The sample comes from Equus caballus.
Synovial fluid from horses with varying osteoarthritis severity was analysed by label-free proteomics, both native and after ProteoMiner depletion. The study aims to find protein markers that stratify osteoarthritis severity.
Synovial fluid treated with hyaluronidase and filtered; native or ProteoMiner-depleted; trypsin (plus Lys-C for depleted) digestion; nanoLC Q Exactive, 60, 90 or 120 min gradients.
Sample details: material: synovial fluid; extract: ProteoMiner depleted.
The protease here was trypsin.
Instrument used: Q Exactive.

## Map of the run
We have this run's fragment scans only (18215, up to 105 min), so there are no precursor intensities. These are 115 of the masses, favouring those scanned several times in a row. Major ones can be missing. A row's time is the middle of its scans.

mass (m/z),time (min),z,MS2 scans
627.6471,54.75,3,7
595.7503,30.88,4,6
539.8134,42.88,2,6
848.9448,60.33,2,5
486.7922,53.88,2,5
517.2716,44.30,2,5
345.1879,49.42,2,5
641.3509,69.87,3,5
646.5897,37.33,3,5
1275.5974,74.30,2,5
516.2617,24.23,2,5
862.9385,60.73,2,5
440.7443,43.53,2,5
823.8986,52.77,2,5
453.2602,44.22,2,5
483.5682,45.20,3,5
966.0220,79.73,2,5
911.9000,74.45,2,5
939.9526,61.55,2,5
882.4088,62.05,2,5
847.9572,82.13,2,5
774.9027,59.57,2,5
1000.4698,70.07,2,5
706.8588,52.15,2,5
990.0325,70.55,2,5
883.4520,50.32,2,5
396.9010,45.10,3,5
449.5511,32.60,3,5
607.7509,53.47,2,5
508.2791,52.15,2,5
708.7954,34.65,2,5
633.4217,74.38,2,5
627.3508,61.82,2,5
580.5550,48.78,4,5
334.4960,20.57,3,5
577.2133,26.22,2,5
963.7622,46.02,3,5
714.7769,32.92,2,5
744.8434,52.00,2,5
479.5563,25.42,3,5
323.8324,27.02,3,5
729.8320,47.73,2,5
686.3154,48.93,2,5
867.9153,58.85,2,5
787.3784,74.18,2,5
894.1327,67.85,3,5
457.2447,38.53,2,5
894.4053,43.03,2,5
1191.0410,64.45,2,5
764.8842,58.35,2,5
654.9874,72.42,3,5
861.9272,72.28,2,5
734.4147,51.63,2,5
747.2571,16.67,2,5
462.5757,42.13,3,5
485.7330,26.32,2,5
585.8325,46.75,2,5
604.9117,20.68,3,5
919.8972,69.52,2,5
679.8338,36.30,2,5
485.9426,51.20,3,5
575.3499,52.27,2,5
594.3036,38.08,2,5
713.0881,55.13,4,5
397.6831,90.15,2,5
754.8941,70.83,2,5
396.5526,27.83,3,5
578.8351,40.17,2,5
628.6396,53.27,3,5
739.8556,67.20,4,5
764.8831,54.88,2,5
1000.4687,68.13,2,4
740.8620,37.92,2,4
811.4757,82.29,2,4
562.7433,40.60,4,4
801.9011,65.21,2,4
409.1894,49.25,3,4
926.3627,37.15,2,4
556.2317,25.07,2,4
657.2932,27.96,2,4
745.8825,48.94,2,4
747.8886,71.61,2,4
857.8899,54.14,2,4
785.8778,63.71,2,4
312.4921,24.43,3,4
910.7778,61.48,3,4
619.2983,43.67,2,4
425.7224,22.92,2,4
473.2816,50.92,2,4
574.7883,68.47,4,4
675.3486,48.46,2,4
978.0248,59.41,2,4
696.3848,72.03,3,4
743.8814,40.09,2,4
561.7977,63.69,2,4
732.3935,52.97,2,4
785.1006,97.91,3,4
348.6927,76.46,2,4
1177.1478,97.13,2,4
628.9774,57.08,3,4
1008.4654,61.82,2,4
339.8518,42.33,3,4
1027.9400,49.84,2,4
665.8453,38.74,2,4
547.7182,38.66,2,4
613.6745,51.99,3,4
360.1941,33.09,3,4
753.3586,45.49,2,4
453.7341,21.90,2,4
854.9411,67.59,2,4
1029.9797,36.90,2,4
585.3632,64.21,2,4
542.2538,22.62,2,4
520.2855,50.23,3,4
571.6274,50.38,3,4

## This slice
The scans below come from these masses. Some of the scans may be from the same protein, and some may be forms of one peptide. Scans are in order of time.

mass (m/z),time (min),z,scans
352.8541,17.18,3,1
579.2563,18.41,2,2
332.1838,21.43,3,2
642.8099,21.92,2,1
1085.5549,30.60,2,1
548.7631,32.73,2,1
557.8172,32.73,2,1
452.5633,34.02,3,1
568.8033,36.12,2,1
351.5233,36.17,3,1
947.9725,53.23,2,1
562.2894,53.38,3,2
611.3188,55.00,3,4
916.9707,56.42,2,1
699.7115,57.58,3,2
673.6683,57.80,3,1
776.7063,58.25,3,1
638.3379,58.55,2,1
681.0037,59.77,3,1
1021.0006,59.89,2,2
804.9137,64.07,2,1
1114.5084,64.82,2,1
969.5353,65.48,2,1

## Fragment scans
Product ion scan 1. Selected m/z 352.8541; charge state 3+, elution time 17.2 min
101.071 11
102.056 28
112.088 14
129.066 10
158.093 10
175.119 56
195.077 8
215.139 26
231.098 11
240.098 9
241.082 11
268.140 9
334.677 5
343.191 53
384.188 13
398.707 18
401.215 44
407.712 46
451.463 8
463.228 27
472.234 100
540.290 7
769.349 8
Best candidate: LEEQRPER
Certainty: 0.99
Other candidates: n/a
Peak identities:
101.071 → Q immonium
102.056 → E immonium
112.088 → R-NH3 immonium
158.093 → y1-NH3+
175.119 → y1+
215.139 → a2+
334.677 → y5-NH3++
343.191 → y5++
384.188 → y3-NH3+
398.707 → y6-H2O++
401.215 → y3+
407.712 → y6++
463.228 → y7-H2O++
472.234 → y7++
540.290 → y4-NH3+

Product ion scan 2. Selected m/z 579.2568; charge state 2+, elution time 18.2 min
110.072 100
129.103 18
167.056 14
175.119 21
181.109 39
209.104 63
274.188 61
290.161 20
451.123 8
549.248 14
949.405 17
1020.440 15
Best candidate: HAVEGDC[Carbamidomethyl]DVR
Certainty: 0.99
Other candidates: n/a
Peak identities:
110.072 → H immonium
175.119 → y1+
181.109 → a2+
209.104 → b2+
274.188 → y2+
290.161 → b3-H2O+
549.248 → y4+
949.405 → y8+
1020.440 → y9+

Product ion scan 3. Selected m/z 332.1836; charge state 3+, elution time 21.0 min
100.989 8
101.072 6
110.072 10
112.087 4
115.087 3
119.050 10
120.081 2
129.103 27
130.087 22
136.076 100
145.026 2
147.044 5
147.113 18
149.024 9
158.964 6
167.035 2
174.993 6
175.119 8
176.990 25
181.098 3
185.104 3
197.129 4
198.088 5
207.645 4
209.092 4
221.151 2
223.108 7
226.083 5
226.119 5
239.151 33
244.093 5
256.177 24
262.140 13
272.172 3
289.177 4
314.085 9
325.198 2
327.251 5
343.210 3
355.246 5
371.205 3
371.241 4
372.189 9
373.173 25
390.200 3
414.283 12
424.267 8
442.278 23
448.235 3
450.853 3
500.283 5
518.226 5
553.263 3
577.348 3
Best candidate: VRVSYQDK
Certainty: 0.99
Other candidates: n/a
Peak identities:
101.072 → Q immonium
112.087 → R-NH3 immonium
120.081 → b2-NH3++
129.103 → y1-H2O+
130.087 → y1-NH3+
136.076 → Y immonium
147.113 → y1+
239.151 → b2-NH3+
244.093 → internal QD
256.177 → b2+
262.140 → y2+
325.198 → internal RVS-H2O
327.251 → a3+
343.210 → internal RVS
355.246 → b3+
372.189 → y3-H2O+
373.173 → y3-NH3+
390.200 → y3+
414.283 → a4+
424.267 → b4-H2O+
442.278 → b4+
448.235 → y7++
553.263 → y4+

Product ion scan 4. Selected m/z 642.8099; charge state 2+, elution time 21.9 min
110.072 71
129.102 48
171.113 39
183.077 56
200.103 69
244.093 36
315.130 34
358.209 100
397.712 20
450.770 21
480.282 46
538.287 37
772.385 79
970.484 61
Best candidate: AQDPTPSETPGGK
Certainty: 0.90
Other candidates: n/a
Peak identities:
129.102 → y1-H2O+
183.077 → b2-NH3+
200.103 → b2+
244.093 → internal QD
315.130 → b3+
358.209 → y4+
772.385 → y8+
970.484 → y10+

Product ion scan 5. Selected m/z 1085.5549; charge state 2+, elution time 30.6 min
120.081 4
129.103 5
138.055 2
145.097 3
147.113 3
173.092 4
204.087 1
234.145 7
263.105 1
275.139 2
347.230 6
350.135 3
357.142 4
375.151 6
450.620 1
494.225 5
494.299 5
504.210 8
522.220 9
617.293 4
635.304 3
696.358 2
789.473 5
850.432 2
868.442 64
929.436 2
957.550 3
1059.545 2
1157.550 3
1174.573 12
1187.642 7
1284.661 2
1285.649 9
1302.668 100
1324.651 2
Best candidate: unassigned

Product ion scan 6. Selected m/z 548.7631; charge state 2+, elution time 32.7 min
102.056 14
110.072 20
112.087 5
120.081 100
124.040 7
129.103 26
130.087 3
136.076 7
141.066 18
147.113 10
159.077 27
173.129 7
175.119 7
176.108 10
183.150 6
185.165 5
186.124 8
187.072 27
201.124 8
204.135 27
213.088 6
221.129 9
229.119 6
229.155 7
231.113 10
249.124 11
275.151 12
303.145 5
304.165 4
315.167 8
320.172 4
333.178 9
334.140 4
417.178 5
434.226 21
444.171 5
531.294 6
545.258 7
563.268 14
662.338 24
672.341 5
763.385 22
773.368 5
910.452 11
Best candidate: GEFTVETEGK
Certainty: 0.99
Other candidates: n/a
Peak identities:
102.056 → E immonium
120.081 → F immonium
129.103 → y1-H2O+
130.087 → y1-NH3+
147.113 → y1+
159.077 → a2+
173.129 → internal TV-CO
186.124 → y2-H2O+
187.072 → b2+
201.124 → internal TV
204.135 → y2+
221.129 → internal FT-CO
229.119 → internal VE
231.113 → internal FT-H2O
249.124 → internal FT
315.167 → y3-H2O+
333.178 → y3+
334.140 → b3+
417.178 → b4-H2O+
434.226 → y4+
545.258 → y5-H2O+
563.268 → y5+
662.338 → y6+
763.385 → y7+
910.452 → y8+

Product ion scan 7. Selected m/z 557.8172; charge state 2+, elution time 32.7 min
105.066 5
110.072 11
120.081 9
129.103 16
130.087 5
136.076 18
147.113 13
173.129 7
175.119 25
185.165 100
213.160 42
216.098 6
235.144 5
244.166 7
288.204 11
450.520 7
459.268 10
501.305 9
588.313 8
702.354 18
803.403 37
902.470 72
Best candidate: VIVTNENGLR
Certainty: 0.99
Other candidates: n/a
Peak identities:
175.119 → y1+
185.165 → a2+
213.160 → b2+
216.098 → internal TN
288.204 → y2+
459.268 → y4+
588.313 → y5+
702.354 → y6+
803.403 → y7+
902.470 → y8+

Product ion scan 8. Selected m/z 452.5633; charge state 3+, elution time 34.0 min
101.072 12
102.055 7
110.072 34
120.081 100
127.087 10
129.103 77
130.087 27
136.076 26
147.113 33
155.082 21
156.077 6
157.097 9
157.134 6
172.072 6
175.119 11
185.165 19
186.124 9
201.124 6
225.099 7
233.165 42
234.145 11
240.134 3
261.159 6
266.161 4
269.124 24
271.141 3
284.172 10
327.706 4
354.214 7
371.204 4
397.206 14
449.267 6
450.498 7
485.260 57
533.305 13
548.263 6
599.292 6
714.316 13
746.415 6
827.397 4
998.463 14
Best candidate: IFPGNLDNNSHK
Certainty: 0.99
Other candidates: n/a
Peak identities:
110.072 → H immonium
120.081 → F immonium
127.087 → internal PG-CO
129.103 → y1-H2O+
130.087 → y1-NH3+
147.113 → y1+
155.082 → internal PG
172.072 → internal GN
225.099 → internal SH
233.165 → a2+
261.159 → b2+
266.161 → y2-H2O+
269.124 → internal PGN
284.172 → y2+
371.204 → y3+
548.263 → y10++
599.292 → y5+
714.316 → y6+
827.397 → y7+
998.463 → y9+

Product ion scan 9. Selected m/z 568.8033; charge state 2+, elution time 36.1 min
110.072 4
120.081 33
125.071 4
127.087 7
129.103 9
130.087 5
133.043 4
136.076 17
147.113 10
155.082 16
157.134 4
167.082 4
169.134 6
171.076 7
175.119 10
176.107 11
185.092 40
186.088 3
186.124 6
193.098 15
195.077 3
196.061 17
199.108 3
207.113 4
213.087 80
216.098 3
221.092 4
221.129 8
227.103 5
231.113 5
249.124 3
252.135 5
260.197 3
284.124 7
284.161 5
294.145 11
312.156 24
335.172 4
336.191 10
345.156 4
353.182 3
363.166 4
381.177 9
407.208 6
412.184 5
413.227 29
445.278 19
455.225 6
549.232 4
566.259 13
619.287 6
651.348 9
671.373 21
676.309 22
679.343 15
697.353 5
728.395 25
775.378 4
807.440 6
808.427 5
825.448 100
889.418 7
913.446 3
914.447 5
Best candidate: DPVPGPEGQLK
Certainty: 0.99
Other candidates: n/a
Peak identities:
127.087 → internal PG-CO
129.103 → y1-H2O+
130.087 → y1-NH3+
147.113 → y1+
155.082 → internal PG
185.092 → a2+
186.088 → internal GQ
195.077 → b2-H2O+
199.108 → internal PE-CO
213.087 → b2+
227.103 → internal PE
252.135 → internal PGP
260.197 → y2+
284.124 → internal GPE
284.161 → a3+
294.145 → b3-H2O+
312.156 → b3+
336.191 → y6++
381.177 → internal PGPE
412.184 → internal PEGQ
413.227 → y8++
445.278 → y4+
566.259 → internal PGPEGQ
671.373 → y6+
728.395 → y7+
807.440 → y8-H2O+
808.427 → y8-NH3+
825.448 → y8+
Another precursor seems to contribute: FTNVGPDTMR/2 at m/z 569.27, with y1+ 175.119, b2+ 249.124, b3+ 363.166, y3+ 407.208, y5+ 619.287, y6+ 676.309, y7+ 775.378, y8+ 889.418

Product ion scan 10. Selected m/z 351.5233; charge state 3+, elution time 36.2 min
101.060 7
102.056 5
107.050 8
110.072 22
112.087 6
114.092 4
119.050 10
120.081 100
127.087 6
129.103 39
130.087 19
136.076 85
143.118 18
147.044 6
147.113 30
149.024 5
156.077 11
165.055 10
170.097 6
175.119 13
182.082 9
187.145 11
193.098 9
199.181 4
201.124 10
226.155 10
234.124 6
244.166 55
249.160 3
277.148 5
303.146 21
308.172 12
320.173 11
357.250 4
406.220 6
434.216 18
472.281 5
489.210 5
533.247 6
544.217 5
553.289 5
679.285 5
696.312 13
Best candidate: YRNFDIPK
Certainty: 0.99
Other candidates: n/a
Peak identities:
112.087 → R-NH3 immonium
120.081 → F immonium
129.103 → y1-H2O+
130.087 → y1-NH3+
136.076 → Y immonium
147.113 → y1+
226.155 → y2-H2O+
244.166 → y2+
303.146 → b2-NH3+
320.173 → b2+
357.250 → y3+
406.220 → a3+
434.216 → b3+
472.281 → y4+
533.247 → internal RNFD
679.285 → b5-NH3+
696.312 → b5+

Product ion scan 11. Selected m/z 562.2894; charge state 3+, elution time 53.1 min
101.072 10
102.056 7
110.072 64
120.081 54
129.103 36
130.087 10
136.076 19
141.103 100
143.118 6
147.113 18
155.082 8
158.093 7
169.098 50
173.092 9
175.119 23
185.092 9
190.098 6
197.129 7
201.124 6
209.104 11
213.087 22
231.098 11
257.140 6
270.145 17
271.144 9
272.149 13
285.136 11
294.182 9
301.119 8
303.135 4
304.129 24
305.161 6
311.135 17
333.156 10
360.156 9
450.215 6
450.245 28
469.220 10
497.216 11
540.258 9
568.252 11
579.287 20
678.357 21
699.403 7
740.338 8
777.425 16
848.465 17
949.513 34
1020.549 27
Best candidate: PAPDFHATAVVEGAFR
Certainty: 0.99
Other candidates: n/a
Peak identities:
102.056 → E immonium
110.072 → H immonium
120.081 → F immonium
141.103 → a2+
155.082 → internal AT-H2O
158.093 → y1-NH3+
169.098 → b2+
173.092 → internal AT
175.119 → y1+
185.092 → internal PD-CO
209.104 → internal HA
213.087 → internal PD
257.140 → internal FH-CO
285.136 → internal FH
305.161 → y2-NH3+
333.156 → b6++
360.156 → internal PDF
450.245 → y4+
497.216 → internal PDFH
568.252 → internal PDFHA
579.287 → y5+
678.357 → y6+
777.425 → y7+
848.465 → y8+
949.513 → y9+
1020.549 → y10+

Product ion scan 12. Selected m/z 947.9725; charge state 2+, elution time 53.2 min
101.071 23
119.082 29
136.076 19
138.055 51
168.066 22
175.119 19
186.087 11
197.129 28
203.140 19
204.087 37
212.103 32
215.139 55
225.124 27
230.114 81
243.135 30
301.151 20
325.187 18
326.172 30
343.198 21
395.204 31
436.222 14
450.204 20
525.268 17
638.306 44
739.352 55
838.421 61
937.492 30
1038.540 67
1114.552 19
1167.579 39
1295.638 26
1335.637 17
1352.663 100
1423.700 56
Best candidate: ELTQAGQETVVTGWGYR
Certainty: 0.99
Other candidates: n/a
Peak identities:
101.071 → Q immonium
136.076 → Y immonium
175.119 → y1+
186.087 → internal GQ
212.103 → internal TQ-H2O
215.139 → a2+
225.124 → b2-H2O+
230.114 → internal TQ
243.135 → b2+
301.151 → internal TQA
325.187 → internal LTQ-H2O
326.172 → b3-H2O+
343.198 → internal LTQ
395.204 → y3+
525.268 → b5-H2O+
638.306 → y5+
739.352 → y6+
838.421 → y7+
937.492 → y8+
1038.540 → y9+
1167.579 → y10+
1295.638 → y11+
1335.637 → y12-NH3+
1352.663 → y12+
1423.700 → y13+

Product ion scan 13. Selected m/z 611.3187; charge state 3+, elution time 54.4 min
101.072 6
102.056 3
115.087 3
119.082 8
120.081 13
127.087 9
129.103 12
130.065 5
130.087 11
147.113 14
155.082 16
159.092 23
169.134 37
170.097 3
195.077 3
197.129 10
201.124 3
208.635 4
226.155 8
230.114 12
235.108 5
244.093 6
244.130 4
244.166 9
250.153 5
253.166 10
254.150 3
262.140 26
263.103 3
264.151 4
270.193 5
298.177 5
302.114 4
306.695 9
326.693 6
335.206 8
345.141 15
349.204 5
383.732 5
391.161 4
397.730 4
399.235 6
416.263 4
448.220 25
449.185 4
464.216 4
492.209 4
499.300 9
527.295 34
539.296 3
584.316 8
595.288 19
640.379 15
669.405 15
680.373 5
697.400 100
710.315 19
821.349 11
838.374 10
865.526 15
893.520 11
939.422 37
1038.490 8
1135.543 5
Best candidate: LREQLGPVTQDFWDK
Certainty: 0.99
Other candidates: n/a
Peak identities:
101.072 → Q immonium
102.056 → E immonium
120.081 → F immonium
127.087 → b2-NH3++
129.103 → y1-H2O+
130.087 → y1-NH3+
147.113 → y1+
155.082 → internal GP
159.092 → W immonium
169.134 → internal PV-CO
197.129 → internal PV
201.124 → internal VT
230.114 → internal TQ
235.108 → internal DF-CO
244.093 → internal QD
244.130 → y2-H2O+
253.166 → b2-NH3+
254.150 → internal GPV
262.140 → y2+
263.103 → internal DF
264.151 → b4++
270.193 → b2+
298.177 → internal PVT
302.114 → internal WD
345.141 → internal TQD
349.204 → b6++
391.161 → internal QDF
397.730 → b7++
399.235 → b3+
448.220 → y3+
449.185 → internal DFW
492.209 → internal TQDF
499.300 → a4+
527.295 → b4+
595.288 → y4+
640.379 → b5+
669.405 → a6+
680.373 → b6-NH3+
697.400 → b6+
710.315 → y5+
821.349 → y6-NH3+
838.374 → y6+
865.526 → a8+
893.520 → b8+
939.422 → y7+
1038.490 → y8+
1135.543 → y9+

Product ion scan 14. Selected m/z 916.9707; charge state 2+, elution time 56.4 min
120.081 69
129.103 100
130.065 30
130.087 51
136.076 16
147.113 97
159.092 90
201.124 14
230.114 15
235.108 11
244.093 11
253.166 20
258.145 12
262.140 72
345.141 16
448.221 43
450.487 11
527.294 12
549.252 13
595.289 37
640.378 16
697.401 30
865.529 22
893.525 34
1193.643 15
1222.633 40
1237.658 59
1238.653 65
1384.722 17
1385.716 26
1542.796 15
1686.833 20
Best candidate: LREQLGPVTQDFWDK with an M+1 precursor
Certainty: 0.65
Other candidates: LREQLGPVTQ[Deamidated]DFWDK (prob. 0.25)
A deamidated peptide is hard to tell from a heavier isotope of the unmodified one.
Peak identities, assuming the first:
120.081 → F immonium
129.103 → y1-H2O+
130.087 → y1-NH3+
147.113 → y1+
159.092 → W immonium
201.124 → internal VT
230.114 → internal TQ
244.093 → internal QD
253.166 → b2-NH3+
262.140 → y2+
345.141 → internal TQD
448.221 → y3+
527.294 → b4+
595.289 → y4+
640.378 → b5+
697.401 → b6+
865.529 → a8+
893.525 → b8+
1237.658 → b11+
1238.653 → b11+ M+1
1384.722 → b12+
1385.716 → b12+ M+1

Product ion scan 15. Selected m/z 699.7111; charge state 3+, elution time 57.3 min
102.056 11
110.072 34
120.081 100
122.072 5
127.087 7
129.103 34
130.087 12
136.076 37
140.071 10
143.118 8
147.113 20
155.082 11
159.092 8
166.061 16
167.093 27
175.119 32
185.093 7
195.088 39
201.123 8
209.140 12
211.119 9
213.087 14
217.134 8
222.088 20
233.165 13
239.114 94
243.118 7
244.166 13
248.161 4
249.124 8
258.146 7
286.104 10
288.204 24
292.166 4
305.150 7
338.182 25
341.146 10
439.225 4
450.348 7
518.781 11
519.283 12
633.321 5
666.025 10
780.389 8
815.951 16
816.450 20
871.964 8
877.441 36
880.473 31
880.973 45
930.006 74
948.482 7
Best candidate: THVESLRVNLAPFSEELR
Certainty: 0.99
Other candidates: n/a
Peak identities:
102.056 → E immonium
110.072 → H immonium
120.081 → F immonium
175.119 → y1+
201.123 → internal SL
211.119 → a2+
239.114 → b2+
288.204 → y2+
338.182 → b3+
439.225 → y7++
518.781 → b9++
519.283 → b9++ M+1
633.321 → y5+
666.025 → y17+++
780.389 → y6+
815.951 → y14++
816.450 → y14++ M+1
871.964 → y15-NH3++
877.441 → y7+
880.473 → y15++
880.973 → y15++ M+1
930.006 → y16++
948.482 → y8+

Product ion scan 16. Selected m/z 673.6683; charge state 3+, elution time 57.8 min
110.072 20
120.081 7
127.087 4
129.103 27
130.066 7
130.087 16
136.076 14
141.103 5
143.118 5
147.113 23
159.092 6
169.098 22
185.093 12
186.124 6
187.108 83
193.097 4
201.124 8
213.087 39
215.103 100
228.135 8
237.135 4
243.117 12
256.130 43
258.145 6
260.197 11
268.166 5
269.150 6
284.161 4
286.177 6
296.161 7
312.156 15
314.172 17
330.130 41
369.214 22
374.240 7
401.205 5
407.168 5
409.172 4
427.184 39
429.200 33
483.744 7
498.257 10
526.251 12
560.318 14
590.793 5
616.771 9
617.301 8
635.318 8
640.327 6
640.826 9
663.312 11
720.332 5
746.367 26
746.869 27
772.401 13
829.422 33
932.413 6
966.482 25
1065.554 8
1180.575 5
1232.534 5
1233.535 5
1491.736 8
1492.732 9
Best candidate: VDVDVPDVDVHGPDWNLK
Certainty: 0.99
Other candidates: n/a
Peak identities:
110.072 → H immonium
129.103 → y1-H2O+
130.087 → y1-NH3+
147.113 → y1+
159.092 → W immonium
185.093 → internal PD-CO
187.108 → a2+
213.087 → internal PD
215.103 → b2+
228.135 → internal NL
237.135 → internal VH
260.197 → y2+
286.177 → a3+
296.161 → b3-H2O+
312.156 → internal DVP
314.172 → b3+
330.130 → internal DVD
374.240 → y3+
401.205 → a4+
407.168 → internal HGPD
427.184 → internal DVPD
429.200 → b4+
483.744 → y8++
526.251 → internal PDVDV
560.318 → y4+
590.793 → y10++
640.327 → y11++
640.826 → y11++ M+1
663.312 → internal PDVDVH
746.367 → y13++
746.869 → y13++ M+1
772.401 → y6+
829.422 → y7+
966.482 → y8+
1065.554 → y9+
1180.575 → y10+
1491.736 → y13+
1492.732 → y13+ M+1

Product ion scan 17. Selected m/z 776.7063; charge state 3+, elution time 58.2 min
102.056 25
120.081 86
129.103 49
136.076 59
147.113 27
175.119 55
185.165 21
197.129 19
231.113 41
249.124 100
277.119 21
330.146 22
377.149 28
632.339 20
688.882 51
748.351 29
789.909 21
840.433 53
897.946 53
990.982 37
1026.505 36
Best candidate: EFAGEDTSDLFLEERETALR
Certainty: 0.90
Other candidates: n/a
Peak identities:
102.056 → a1+
120.081 → F immonium
175.119 → y1+
249.124 → a2+
277.119 → b2+
330.146 → b3-H2O+
632.339 → y10++
688.882 → y11++
789.909 → y13++
840.433 → y14++
897.946 → y15++
990.982 → y17++
1026.505 → y18++

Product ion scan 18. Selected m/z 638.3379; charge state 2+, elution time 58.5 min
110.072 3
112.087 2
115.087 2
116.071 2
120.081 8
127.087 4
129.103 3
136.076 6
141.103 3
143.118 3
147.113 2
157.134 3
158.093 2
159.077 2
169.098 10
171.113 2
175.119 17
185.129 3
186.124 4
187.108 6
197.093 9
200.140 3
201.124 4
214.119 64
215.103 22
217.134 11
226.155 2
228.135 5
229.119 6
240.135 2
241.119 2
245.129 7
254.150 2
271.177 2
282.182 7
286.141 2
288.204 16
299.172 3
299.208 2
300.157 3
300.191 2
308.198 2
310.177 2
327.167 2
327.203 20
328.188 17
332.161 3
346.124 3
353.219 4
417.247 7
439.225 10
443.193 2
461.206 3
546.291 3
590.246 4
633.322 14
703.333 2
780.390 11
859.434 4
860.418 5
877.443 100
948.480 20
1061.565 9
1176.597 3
Against scan 15, the neutral mass is about 821.45 Da lighter. Shared peaks include scan 15's y1+, y2+, y5+, y6+, y7+, y7++ and y8+.
Best candidate: VN[Deamidated]LAPFSEELR
Certainty: 0.60
Other candidates: VNLAPFSEELR with an M+1 precursor (prob. 0.35)
A deamidated peptide is hard to tell from a heavier isotope of the unmodified one.
Peak identities, assuming the first:
112.087 → R-NH3 immonium
120.081 → F immonium
141.103 → internal AP-CO
157.134 → internal LA-CO
158.093 → y1-NH3+
169.098 → internal AP
175.119 → y1+
185.129 → internal LA
187.108 → a2+
197.093 → b2-H2O+
201.124 → internal N[Deamidated]L-CO
215.103 → b2+
217.134 → internal PF-CO
229.119 → internal N[Deamidated]L
245.129 → internal PF
271.177 → y2-NH3+
282.182 → internal LAP
288.204 → y2+
300.157 → internal N[Deamidated]LA
300.191 → a3+
310.177 → b3-H2O+
328.188 → b3+
332.161 → internal PFS
346.124 → internal SEE
417.247 → y3+
439.225 → y7++
461.206 → internal PFSE
546.291 → y4+
590.246 → internal PFSEE
633.322 → y5+
703.333 → internal PFSEEL
780.390 → y6+
860.418 → y7-NH3+
877.443 → y7+
948.480 → y8+
1061.565 → y9+
1176.597 → y10+

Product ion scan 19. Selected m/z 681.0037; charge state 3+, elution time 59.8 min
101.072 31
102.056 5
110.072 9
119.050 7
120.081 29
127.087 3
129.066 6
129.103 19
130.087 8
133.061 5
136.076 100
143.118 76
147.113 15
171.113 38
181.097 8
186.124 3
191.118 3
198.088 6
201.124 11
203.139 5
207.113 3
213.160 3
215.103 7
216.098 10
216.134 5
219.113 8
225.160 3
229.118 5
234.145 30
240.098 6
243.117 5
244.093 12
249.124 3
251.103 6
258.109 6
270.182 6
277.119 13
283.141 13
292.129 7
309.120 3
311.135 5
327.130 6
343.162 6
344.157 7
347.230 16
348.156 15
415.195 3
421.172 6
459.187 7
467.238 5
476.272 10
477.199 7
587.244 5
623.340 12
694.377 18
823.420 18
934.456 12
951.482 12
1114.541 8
Best candidate: GIVDQSQQAYQEAFEISK
Certainty: 0.99
Other candidates: n/a
Peak identities:
101.072 → Q immonium
102.056 → E immonium
120.081 → F immonium
129.103 → y1-H2O+
130.087 → y1-NH3+
136.076 → Y immonium
143.118 → a2+
147.113 → y1+
171.113 → b2+
191.118 → internal AF-CO
198.088 → internal QS-H2O
201.124 → internal IS
213.160 → internal IV
215.103 → internal VD
216.098 → internal QS
216.134 → y2-H2O+
219.113 → internal AF
234.145 → y2+
240.098 → internal QE-H2O
244.093 → internal DQ
249.124 → internal FE-CO
258.109 → internal QE
270.182 → b3+
277.119 → internal FE
292.129 → internal YQ
343.162 → internal VDQ
344.157 → internal QSQ
347.230 → y3+
348.156 → internal EAF
415.195 → internal SQQA
421.172 → internal YQE
459.187 → internal DQSQ
467.238 → y8-H2O++
476.272 → y4+
477.199 → internal EAFE
623.340 → y5+
694.377 → y6+
823.420 → y7+
934.456 → y8-NH3+
951.482 → y8+
1114.541 → y9+

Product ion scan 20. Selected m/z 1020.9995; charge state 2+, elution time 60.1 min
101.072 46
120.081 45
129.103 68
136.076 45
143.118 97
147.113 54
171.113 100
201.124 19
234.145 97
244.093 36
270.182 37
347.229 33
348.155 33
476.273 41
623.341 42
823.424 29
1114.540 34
Same neutral mass as scan 19, at another charge and at about the same time. Shared peaks include scan 19's b3+, y1+, y2+, y3+, y4+, y5+, y7+ and y9+.
Best candidate: GIVDQSQQAYQEAFEISK
Certainty: 0.99
Other candidates: n/a
Peak identities:
101.072 → Q immonium
120.081 → F immonium
129.103 → y1-H2O+
136.076 → Y immonium
143.118 → a2+
147.113 → y1+
171.113 → b2+
201.124 → internal IS
234.145 → y2+
244.093 → internal DQ
270.182 → b3+
347.229 → y3+
348.155 → internal EAF
476.273 → y4+
623.341 → y5+
823.424 → y7+
1114.540 → y9+

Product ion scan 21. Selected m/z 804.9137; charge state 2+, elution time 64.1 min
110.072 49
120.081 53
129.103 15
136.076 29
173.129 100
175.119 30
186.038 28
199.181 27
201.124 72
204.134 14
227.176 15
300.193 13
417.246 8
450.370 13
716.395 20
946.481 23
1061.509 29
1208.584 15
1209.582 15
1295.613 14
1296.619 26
Best candidate: SILSFDTEAEVLER
Certainty: 0.99
Other candidates: n/a
Peak identities:
120.081 → F immonium
173.129 → a2+
175.119 → y1+
199.181 → internal IL-CO
201.124 → b2+
227.176 → internal IL
417.246 → y3+
716.395 → y6+
946.481 → y8+
1061.509 → y9+
1208.584 → y10+
1209.582 → y10+ M+1
1295.613 → y11+

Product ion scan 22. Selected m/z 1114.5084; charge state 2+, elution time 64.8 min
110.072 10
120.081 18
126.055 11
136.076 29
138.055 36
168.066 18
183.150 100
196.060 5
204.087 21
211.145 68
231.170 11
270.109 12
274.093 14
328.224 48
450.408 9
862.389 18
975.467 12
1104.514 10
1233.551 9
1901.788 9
Best candidate: GNYYNLHIEESC[Carbamidomethyl]TFGDPIV
Certainty: 0.90
Other candidates: n/a
Peak identities:
110.072 → H immonium
120.081 → F immonium
136.076 → Y immonium
231.170 → y2+
270.109 → internal GDP
328.224 → y3+
862.389 → b7+
975.467 → b8+
1104.514 → b9+
1233.551 → b10+

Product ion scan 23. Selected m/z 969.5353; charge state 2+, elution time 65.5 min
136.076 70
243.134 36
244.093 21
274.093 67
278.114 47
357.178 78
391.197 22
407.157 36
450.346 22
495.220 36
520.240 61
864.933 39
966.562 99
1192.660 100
Best candidate: LENYLIPEPGPNEVLLK
Certainty: 0.90
Other candidates: n/a
Peak identities:
136.076 → Y immonium
243.134 → b2+
244.093 → internal EN
278.114 → internal NY
357.178 → b3+
391.197 → internal NYL
407.157 → internal ENY
495.220 → internal PGPNE
520.240 → b4+
966.562 → y9+
1192.660 → y11+

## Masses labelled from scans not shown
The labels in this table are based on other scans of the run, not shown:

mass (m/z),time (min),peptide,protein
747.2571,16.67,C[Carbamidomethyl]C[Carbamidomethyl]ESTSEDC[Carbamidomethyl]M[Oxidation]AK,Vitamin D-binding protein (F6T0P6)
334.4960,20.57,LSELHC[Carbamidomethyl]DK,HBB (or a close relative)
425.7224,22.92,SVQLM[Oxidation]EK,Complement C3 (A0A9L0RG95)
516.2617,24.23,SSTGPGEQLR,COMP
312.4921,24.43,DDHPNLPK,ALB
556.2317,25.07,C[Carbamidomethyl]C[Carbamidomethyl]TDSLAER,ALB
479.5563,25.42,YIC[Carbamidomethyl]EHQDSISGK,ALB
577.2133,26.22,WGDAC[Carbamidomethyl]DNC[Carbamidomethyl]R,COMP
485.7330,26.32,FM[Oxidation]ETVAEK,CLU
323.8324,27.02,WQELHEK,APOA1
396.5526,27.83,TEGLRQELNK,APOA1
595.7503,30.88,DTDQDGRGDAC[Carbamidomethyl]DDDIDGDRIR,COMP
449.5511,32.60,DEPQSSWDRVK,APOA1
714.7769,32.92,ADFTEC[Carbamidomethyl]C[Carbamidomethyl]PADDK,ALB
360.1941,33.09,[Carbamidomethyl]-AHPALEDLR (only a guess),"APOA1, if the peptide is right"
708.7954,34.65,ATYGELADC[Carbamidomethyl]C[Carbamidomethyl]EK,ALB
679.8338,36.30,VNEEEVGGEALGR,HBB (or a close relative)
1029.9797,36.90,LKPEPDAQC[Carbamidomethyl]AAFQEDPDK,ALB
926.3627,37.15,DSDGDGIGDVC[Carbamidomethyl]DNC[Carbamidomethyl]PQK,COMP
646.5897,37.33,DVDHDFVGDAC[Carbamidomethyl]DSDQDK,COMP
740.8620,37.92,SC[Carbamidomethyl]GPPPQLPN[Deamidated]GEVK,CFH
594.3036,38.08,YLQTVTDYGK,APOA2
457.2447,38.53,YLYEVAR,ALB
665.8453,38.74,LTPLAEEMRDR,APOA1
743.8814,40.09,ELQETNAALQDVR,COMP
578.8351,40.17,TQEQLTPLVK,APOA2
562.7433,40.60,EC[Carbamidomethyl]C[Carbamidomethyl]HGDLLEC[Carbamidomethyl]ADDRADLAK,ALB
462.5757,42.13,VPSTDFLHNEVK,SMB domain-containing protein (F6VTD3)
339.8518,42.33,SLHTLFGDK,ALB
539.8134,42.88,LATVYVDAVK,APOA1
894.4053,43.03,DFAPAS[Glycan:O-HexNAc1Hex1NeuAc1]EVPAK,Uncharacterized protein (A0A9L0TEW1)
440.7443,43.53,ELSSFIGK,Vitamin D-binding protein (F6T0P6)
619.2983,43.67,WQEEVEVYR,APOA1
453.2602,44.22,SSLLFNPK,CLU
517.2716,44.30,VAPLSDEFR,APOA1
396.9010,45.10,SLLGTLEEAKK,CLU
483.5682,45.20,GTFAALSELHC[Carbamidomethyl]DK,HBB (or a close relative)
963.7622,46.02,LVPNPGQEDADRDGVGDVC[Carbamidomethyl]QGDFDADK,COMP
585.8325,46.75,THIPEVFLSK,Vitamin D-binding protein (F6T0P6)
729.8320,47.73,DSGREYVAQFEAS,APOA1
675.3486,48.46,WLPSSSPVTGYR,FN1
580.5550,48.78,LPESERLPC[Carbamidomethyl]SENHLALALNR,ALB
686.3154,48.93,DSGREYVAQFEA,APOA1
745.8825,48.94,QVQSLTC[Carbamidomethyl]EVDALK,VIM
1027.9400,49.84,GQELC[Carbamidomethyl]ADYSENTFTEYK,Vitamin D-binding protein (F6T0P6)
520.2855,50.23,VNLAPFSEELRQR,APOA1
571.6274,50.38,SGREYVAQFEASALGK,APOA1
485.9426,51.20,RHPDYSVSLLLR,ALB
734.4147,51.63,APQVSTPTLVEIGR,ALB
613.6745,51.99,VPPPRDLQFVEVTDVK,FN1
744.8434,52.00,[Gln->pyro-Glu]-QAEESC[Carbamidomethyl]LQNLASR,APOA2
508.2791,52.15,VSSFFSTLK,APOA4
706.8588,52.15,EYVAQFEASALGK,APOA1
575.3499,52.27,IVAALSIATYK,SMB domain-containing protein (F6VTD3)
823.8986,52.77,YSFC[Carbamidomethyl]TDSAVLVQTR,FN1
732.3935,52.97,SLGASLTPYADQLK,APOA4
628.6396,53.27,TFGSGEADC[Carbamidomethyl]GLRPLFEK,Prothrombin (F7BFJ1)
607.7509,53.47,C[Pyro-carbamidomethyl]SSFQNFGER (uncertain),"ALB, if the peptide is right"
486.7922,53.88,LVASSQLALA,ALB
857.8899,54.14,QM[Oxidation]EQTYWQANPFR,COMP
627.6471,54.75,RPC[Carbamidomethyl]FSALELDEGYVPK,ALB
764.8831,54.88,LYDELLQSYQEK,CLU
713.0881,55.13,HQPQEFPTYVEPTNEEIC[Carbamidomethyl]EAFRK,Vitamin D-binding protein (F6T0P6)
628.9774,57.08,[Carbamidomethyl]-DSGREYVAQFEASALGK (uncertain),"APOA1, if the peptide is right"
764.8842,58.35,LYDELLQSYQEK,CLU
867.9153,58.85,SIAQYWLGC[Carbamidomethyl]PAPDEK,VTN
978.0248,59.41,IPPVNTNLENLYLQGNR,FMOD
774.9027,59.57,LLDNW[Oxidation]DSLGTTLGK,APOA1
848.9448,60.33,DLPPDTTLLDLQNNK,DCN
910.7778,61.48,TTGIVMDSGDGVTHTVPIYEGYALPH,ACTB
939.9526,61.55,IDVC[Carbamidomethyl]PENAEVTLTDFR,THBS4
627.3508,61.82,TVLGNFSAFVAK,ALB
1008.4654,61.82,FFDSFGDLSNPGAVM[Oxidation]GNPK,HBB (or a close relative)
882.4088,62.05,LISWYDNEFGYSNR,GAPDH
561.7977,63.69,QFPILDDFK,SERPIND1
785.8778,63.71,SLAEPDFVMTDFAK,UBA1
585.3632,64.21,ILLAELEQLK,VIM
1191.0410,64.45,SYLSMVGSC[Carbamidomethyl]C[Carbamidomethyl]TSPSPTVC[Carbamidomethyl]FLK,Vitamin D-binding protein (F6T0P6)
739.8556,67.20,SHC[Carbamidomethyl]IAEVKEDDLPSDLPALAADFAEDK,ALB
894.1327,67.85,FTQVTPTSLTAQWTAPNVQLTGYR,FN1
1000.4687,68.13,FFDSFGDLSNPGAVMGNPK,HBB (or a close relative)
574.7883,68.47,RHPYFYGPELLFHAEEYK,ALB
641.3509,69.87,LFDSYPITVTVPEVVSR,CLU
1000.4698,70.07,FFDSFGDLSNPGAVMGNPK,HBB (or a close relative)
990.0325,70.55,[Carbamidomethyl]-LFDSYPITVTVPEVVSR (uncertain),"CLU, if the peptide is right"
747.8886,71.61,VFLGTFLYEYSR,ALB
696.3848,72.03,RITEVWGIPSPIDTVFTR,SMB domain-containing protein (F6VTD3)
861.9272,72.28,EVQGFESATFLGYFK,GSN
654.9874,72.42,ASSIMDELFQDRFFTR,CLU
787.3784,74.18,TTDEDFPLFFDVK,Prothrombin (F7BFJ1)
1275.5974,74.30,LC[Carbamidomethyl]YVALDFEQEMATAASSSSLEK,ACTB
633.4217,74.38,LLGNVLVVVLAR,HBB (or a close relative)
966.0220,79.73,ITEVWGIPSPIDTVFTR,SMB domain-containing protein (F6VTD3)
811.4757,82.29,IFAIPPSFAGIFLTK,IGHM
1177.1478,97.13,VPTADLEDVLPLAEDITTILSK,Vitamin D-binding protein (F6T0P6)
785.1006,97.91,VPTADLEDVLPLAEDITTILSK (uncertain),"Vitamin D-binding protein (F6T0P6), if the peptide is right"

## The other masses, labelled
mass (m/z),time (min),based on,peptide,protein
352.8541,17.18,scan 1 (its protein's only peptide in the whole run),LEEQRPER,TPT1 (rests on one peptide)
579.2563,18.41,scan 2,HAVEGDC[Carbamidomethyl]DVR,AHSG
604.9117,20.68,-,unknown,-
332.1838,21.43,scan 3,VRVSYQDK,SMB domain-containing protein (F6VTD3)
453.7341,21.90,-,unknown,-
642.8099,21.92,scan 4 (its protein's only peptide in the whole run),AQDPTPSETPGGK,HMOX1 (rests on one peptide)
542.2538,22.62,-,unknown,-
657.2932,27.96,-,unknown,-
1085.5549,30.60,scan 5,unknown,-
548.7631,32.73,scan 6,GEFTVETEGK,GARS1
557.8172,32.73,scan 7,VIVTNENGLR,TTLL12
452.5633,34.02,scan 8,IFPGNLDNNSHK,MFGE8
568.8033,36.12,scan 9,DPVPGPEGQLK,NUCB1
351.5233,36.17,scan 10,YRNFDIPK,CLIC4
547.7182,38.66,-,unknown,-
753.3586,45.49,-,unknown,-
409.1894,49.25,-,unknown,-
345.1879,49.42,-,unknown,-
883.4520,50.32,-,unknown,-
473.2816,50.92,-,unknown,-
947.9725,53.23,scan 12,ELTQAGQETVVTGWGYR,PROC
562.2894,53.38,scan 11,PAPDFHATAVVEGAFR,PRDX2
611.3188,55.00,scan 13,LREQLGPVTQDFWDK,APOA1
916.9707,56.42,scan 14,LREQLGPVTQDFWDK with an M+1 precursor (uncertain),APOA1
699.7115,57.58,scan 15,THVESLRVNLAPFSEELR,APOA1
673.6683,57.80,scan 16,VDVDVPDVDVHGPDWNLK,AHNAK
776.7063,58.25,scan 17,EFAGEDTSDLFLEERETALR,XPO1
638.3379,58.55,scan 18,VN[Deamidated]LAPFSEELR (uncertain),APOA1
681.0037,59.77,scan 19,GIVDQSQQAYQEAFEISK,YWHAZ
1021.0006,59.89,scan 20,GIVDQSQQAYQEAFEISK,YWHAZ
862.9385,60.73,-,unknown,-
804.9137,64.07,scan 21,SILSFDTEAEVLER,4-trimethylaminobutyraldehyde dehydrogenase (A0A9L0S1T3)
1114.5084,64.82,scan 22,GNYYNLHIEESC[Carbamidomethyl]TFGDPIV,CTSZ
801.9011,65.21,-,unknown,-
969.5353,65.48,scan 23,LENYLIPEPGPNEVLLK,SORD
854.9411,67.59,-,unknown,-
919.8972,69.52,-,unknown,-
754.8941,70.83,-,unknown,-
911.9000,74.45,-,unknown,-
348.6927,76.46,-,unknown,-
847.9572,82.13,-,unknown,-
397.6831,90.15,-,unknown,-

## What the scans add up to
- Scans 13, 14, 15 and 18: 3 peptides of Apolipoprotein A-I (APOA1, A0A9L0RR06). These scans cover residues 83-97 and 162-179 of its 251 residues.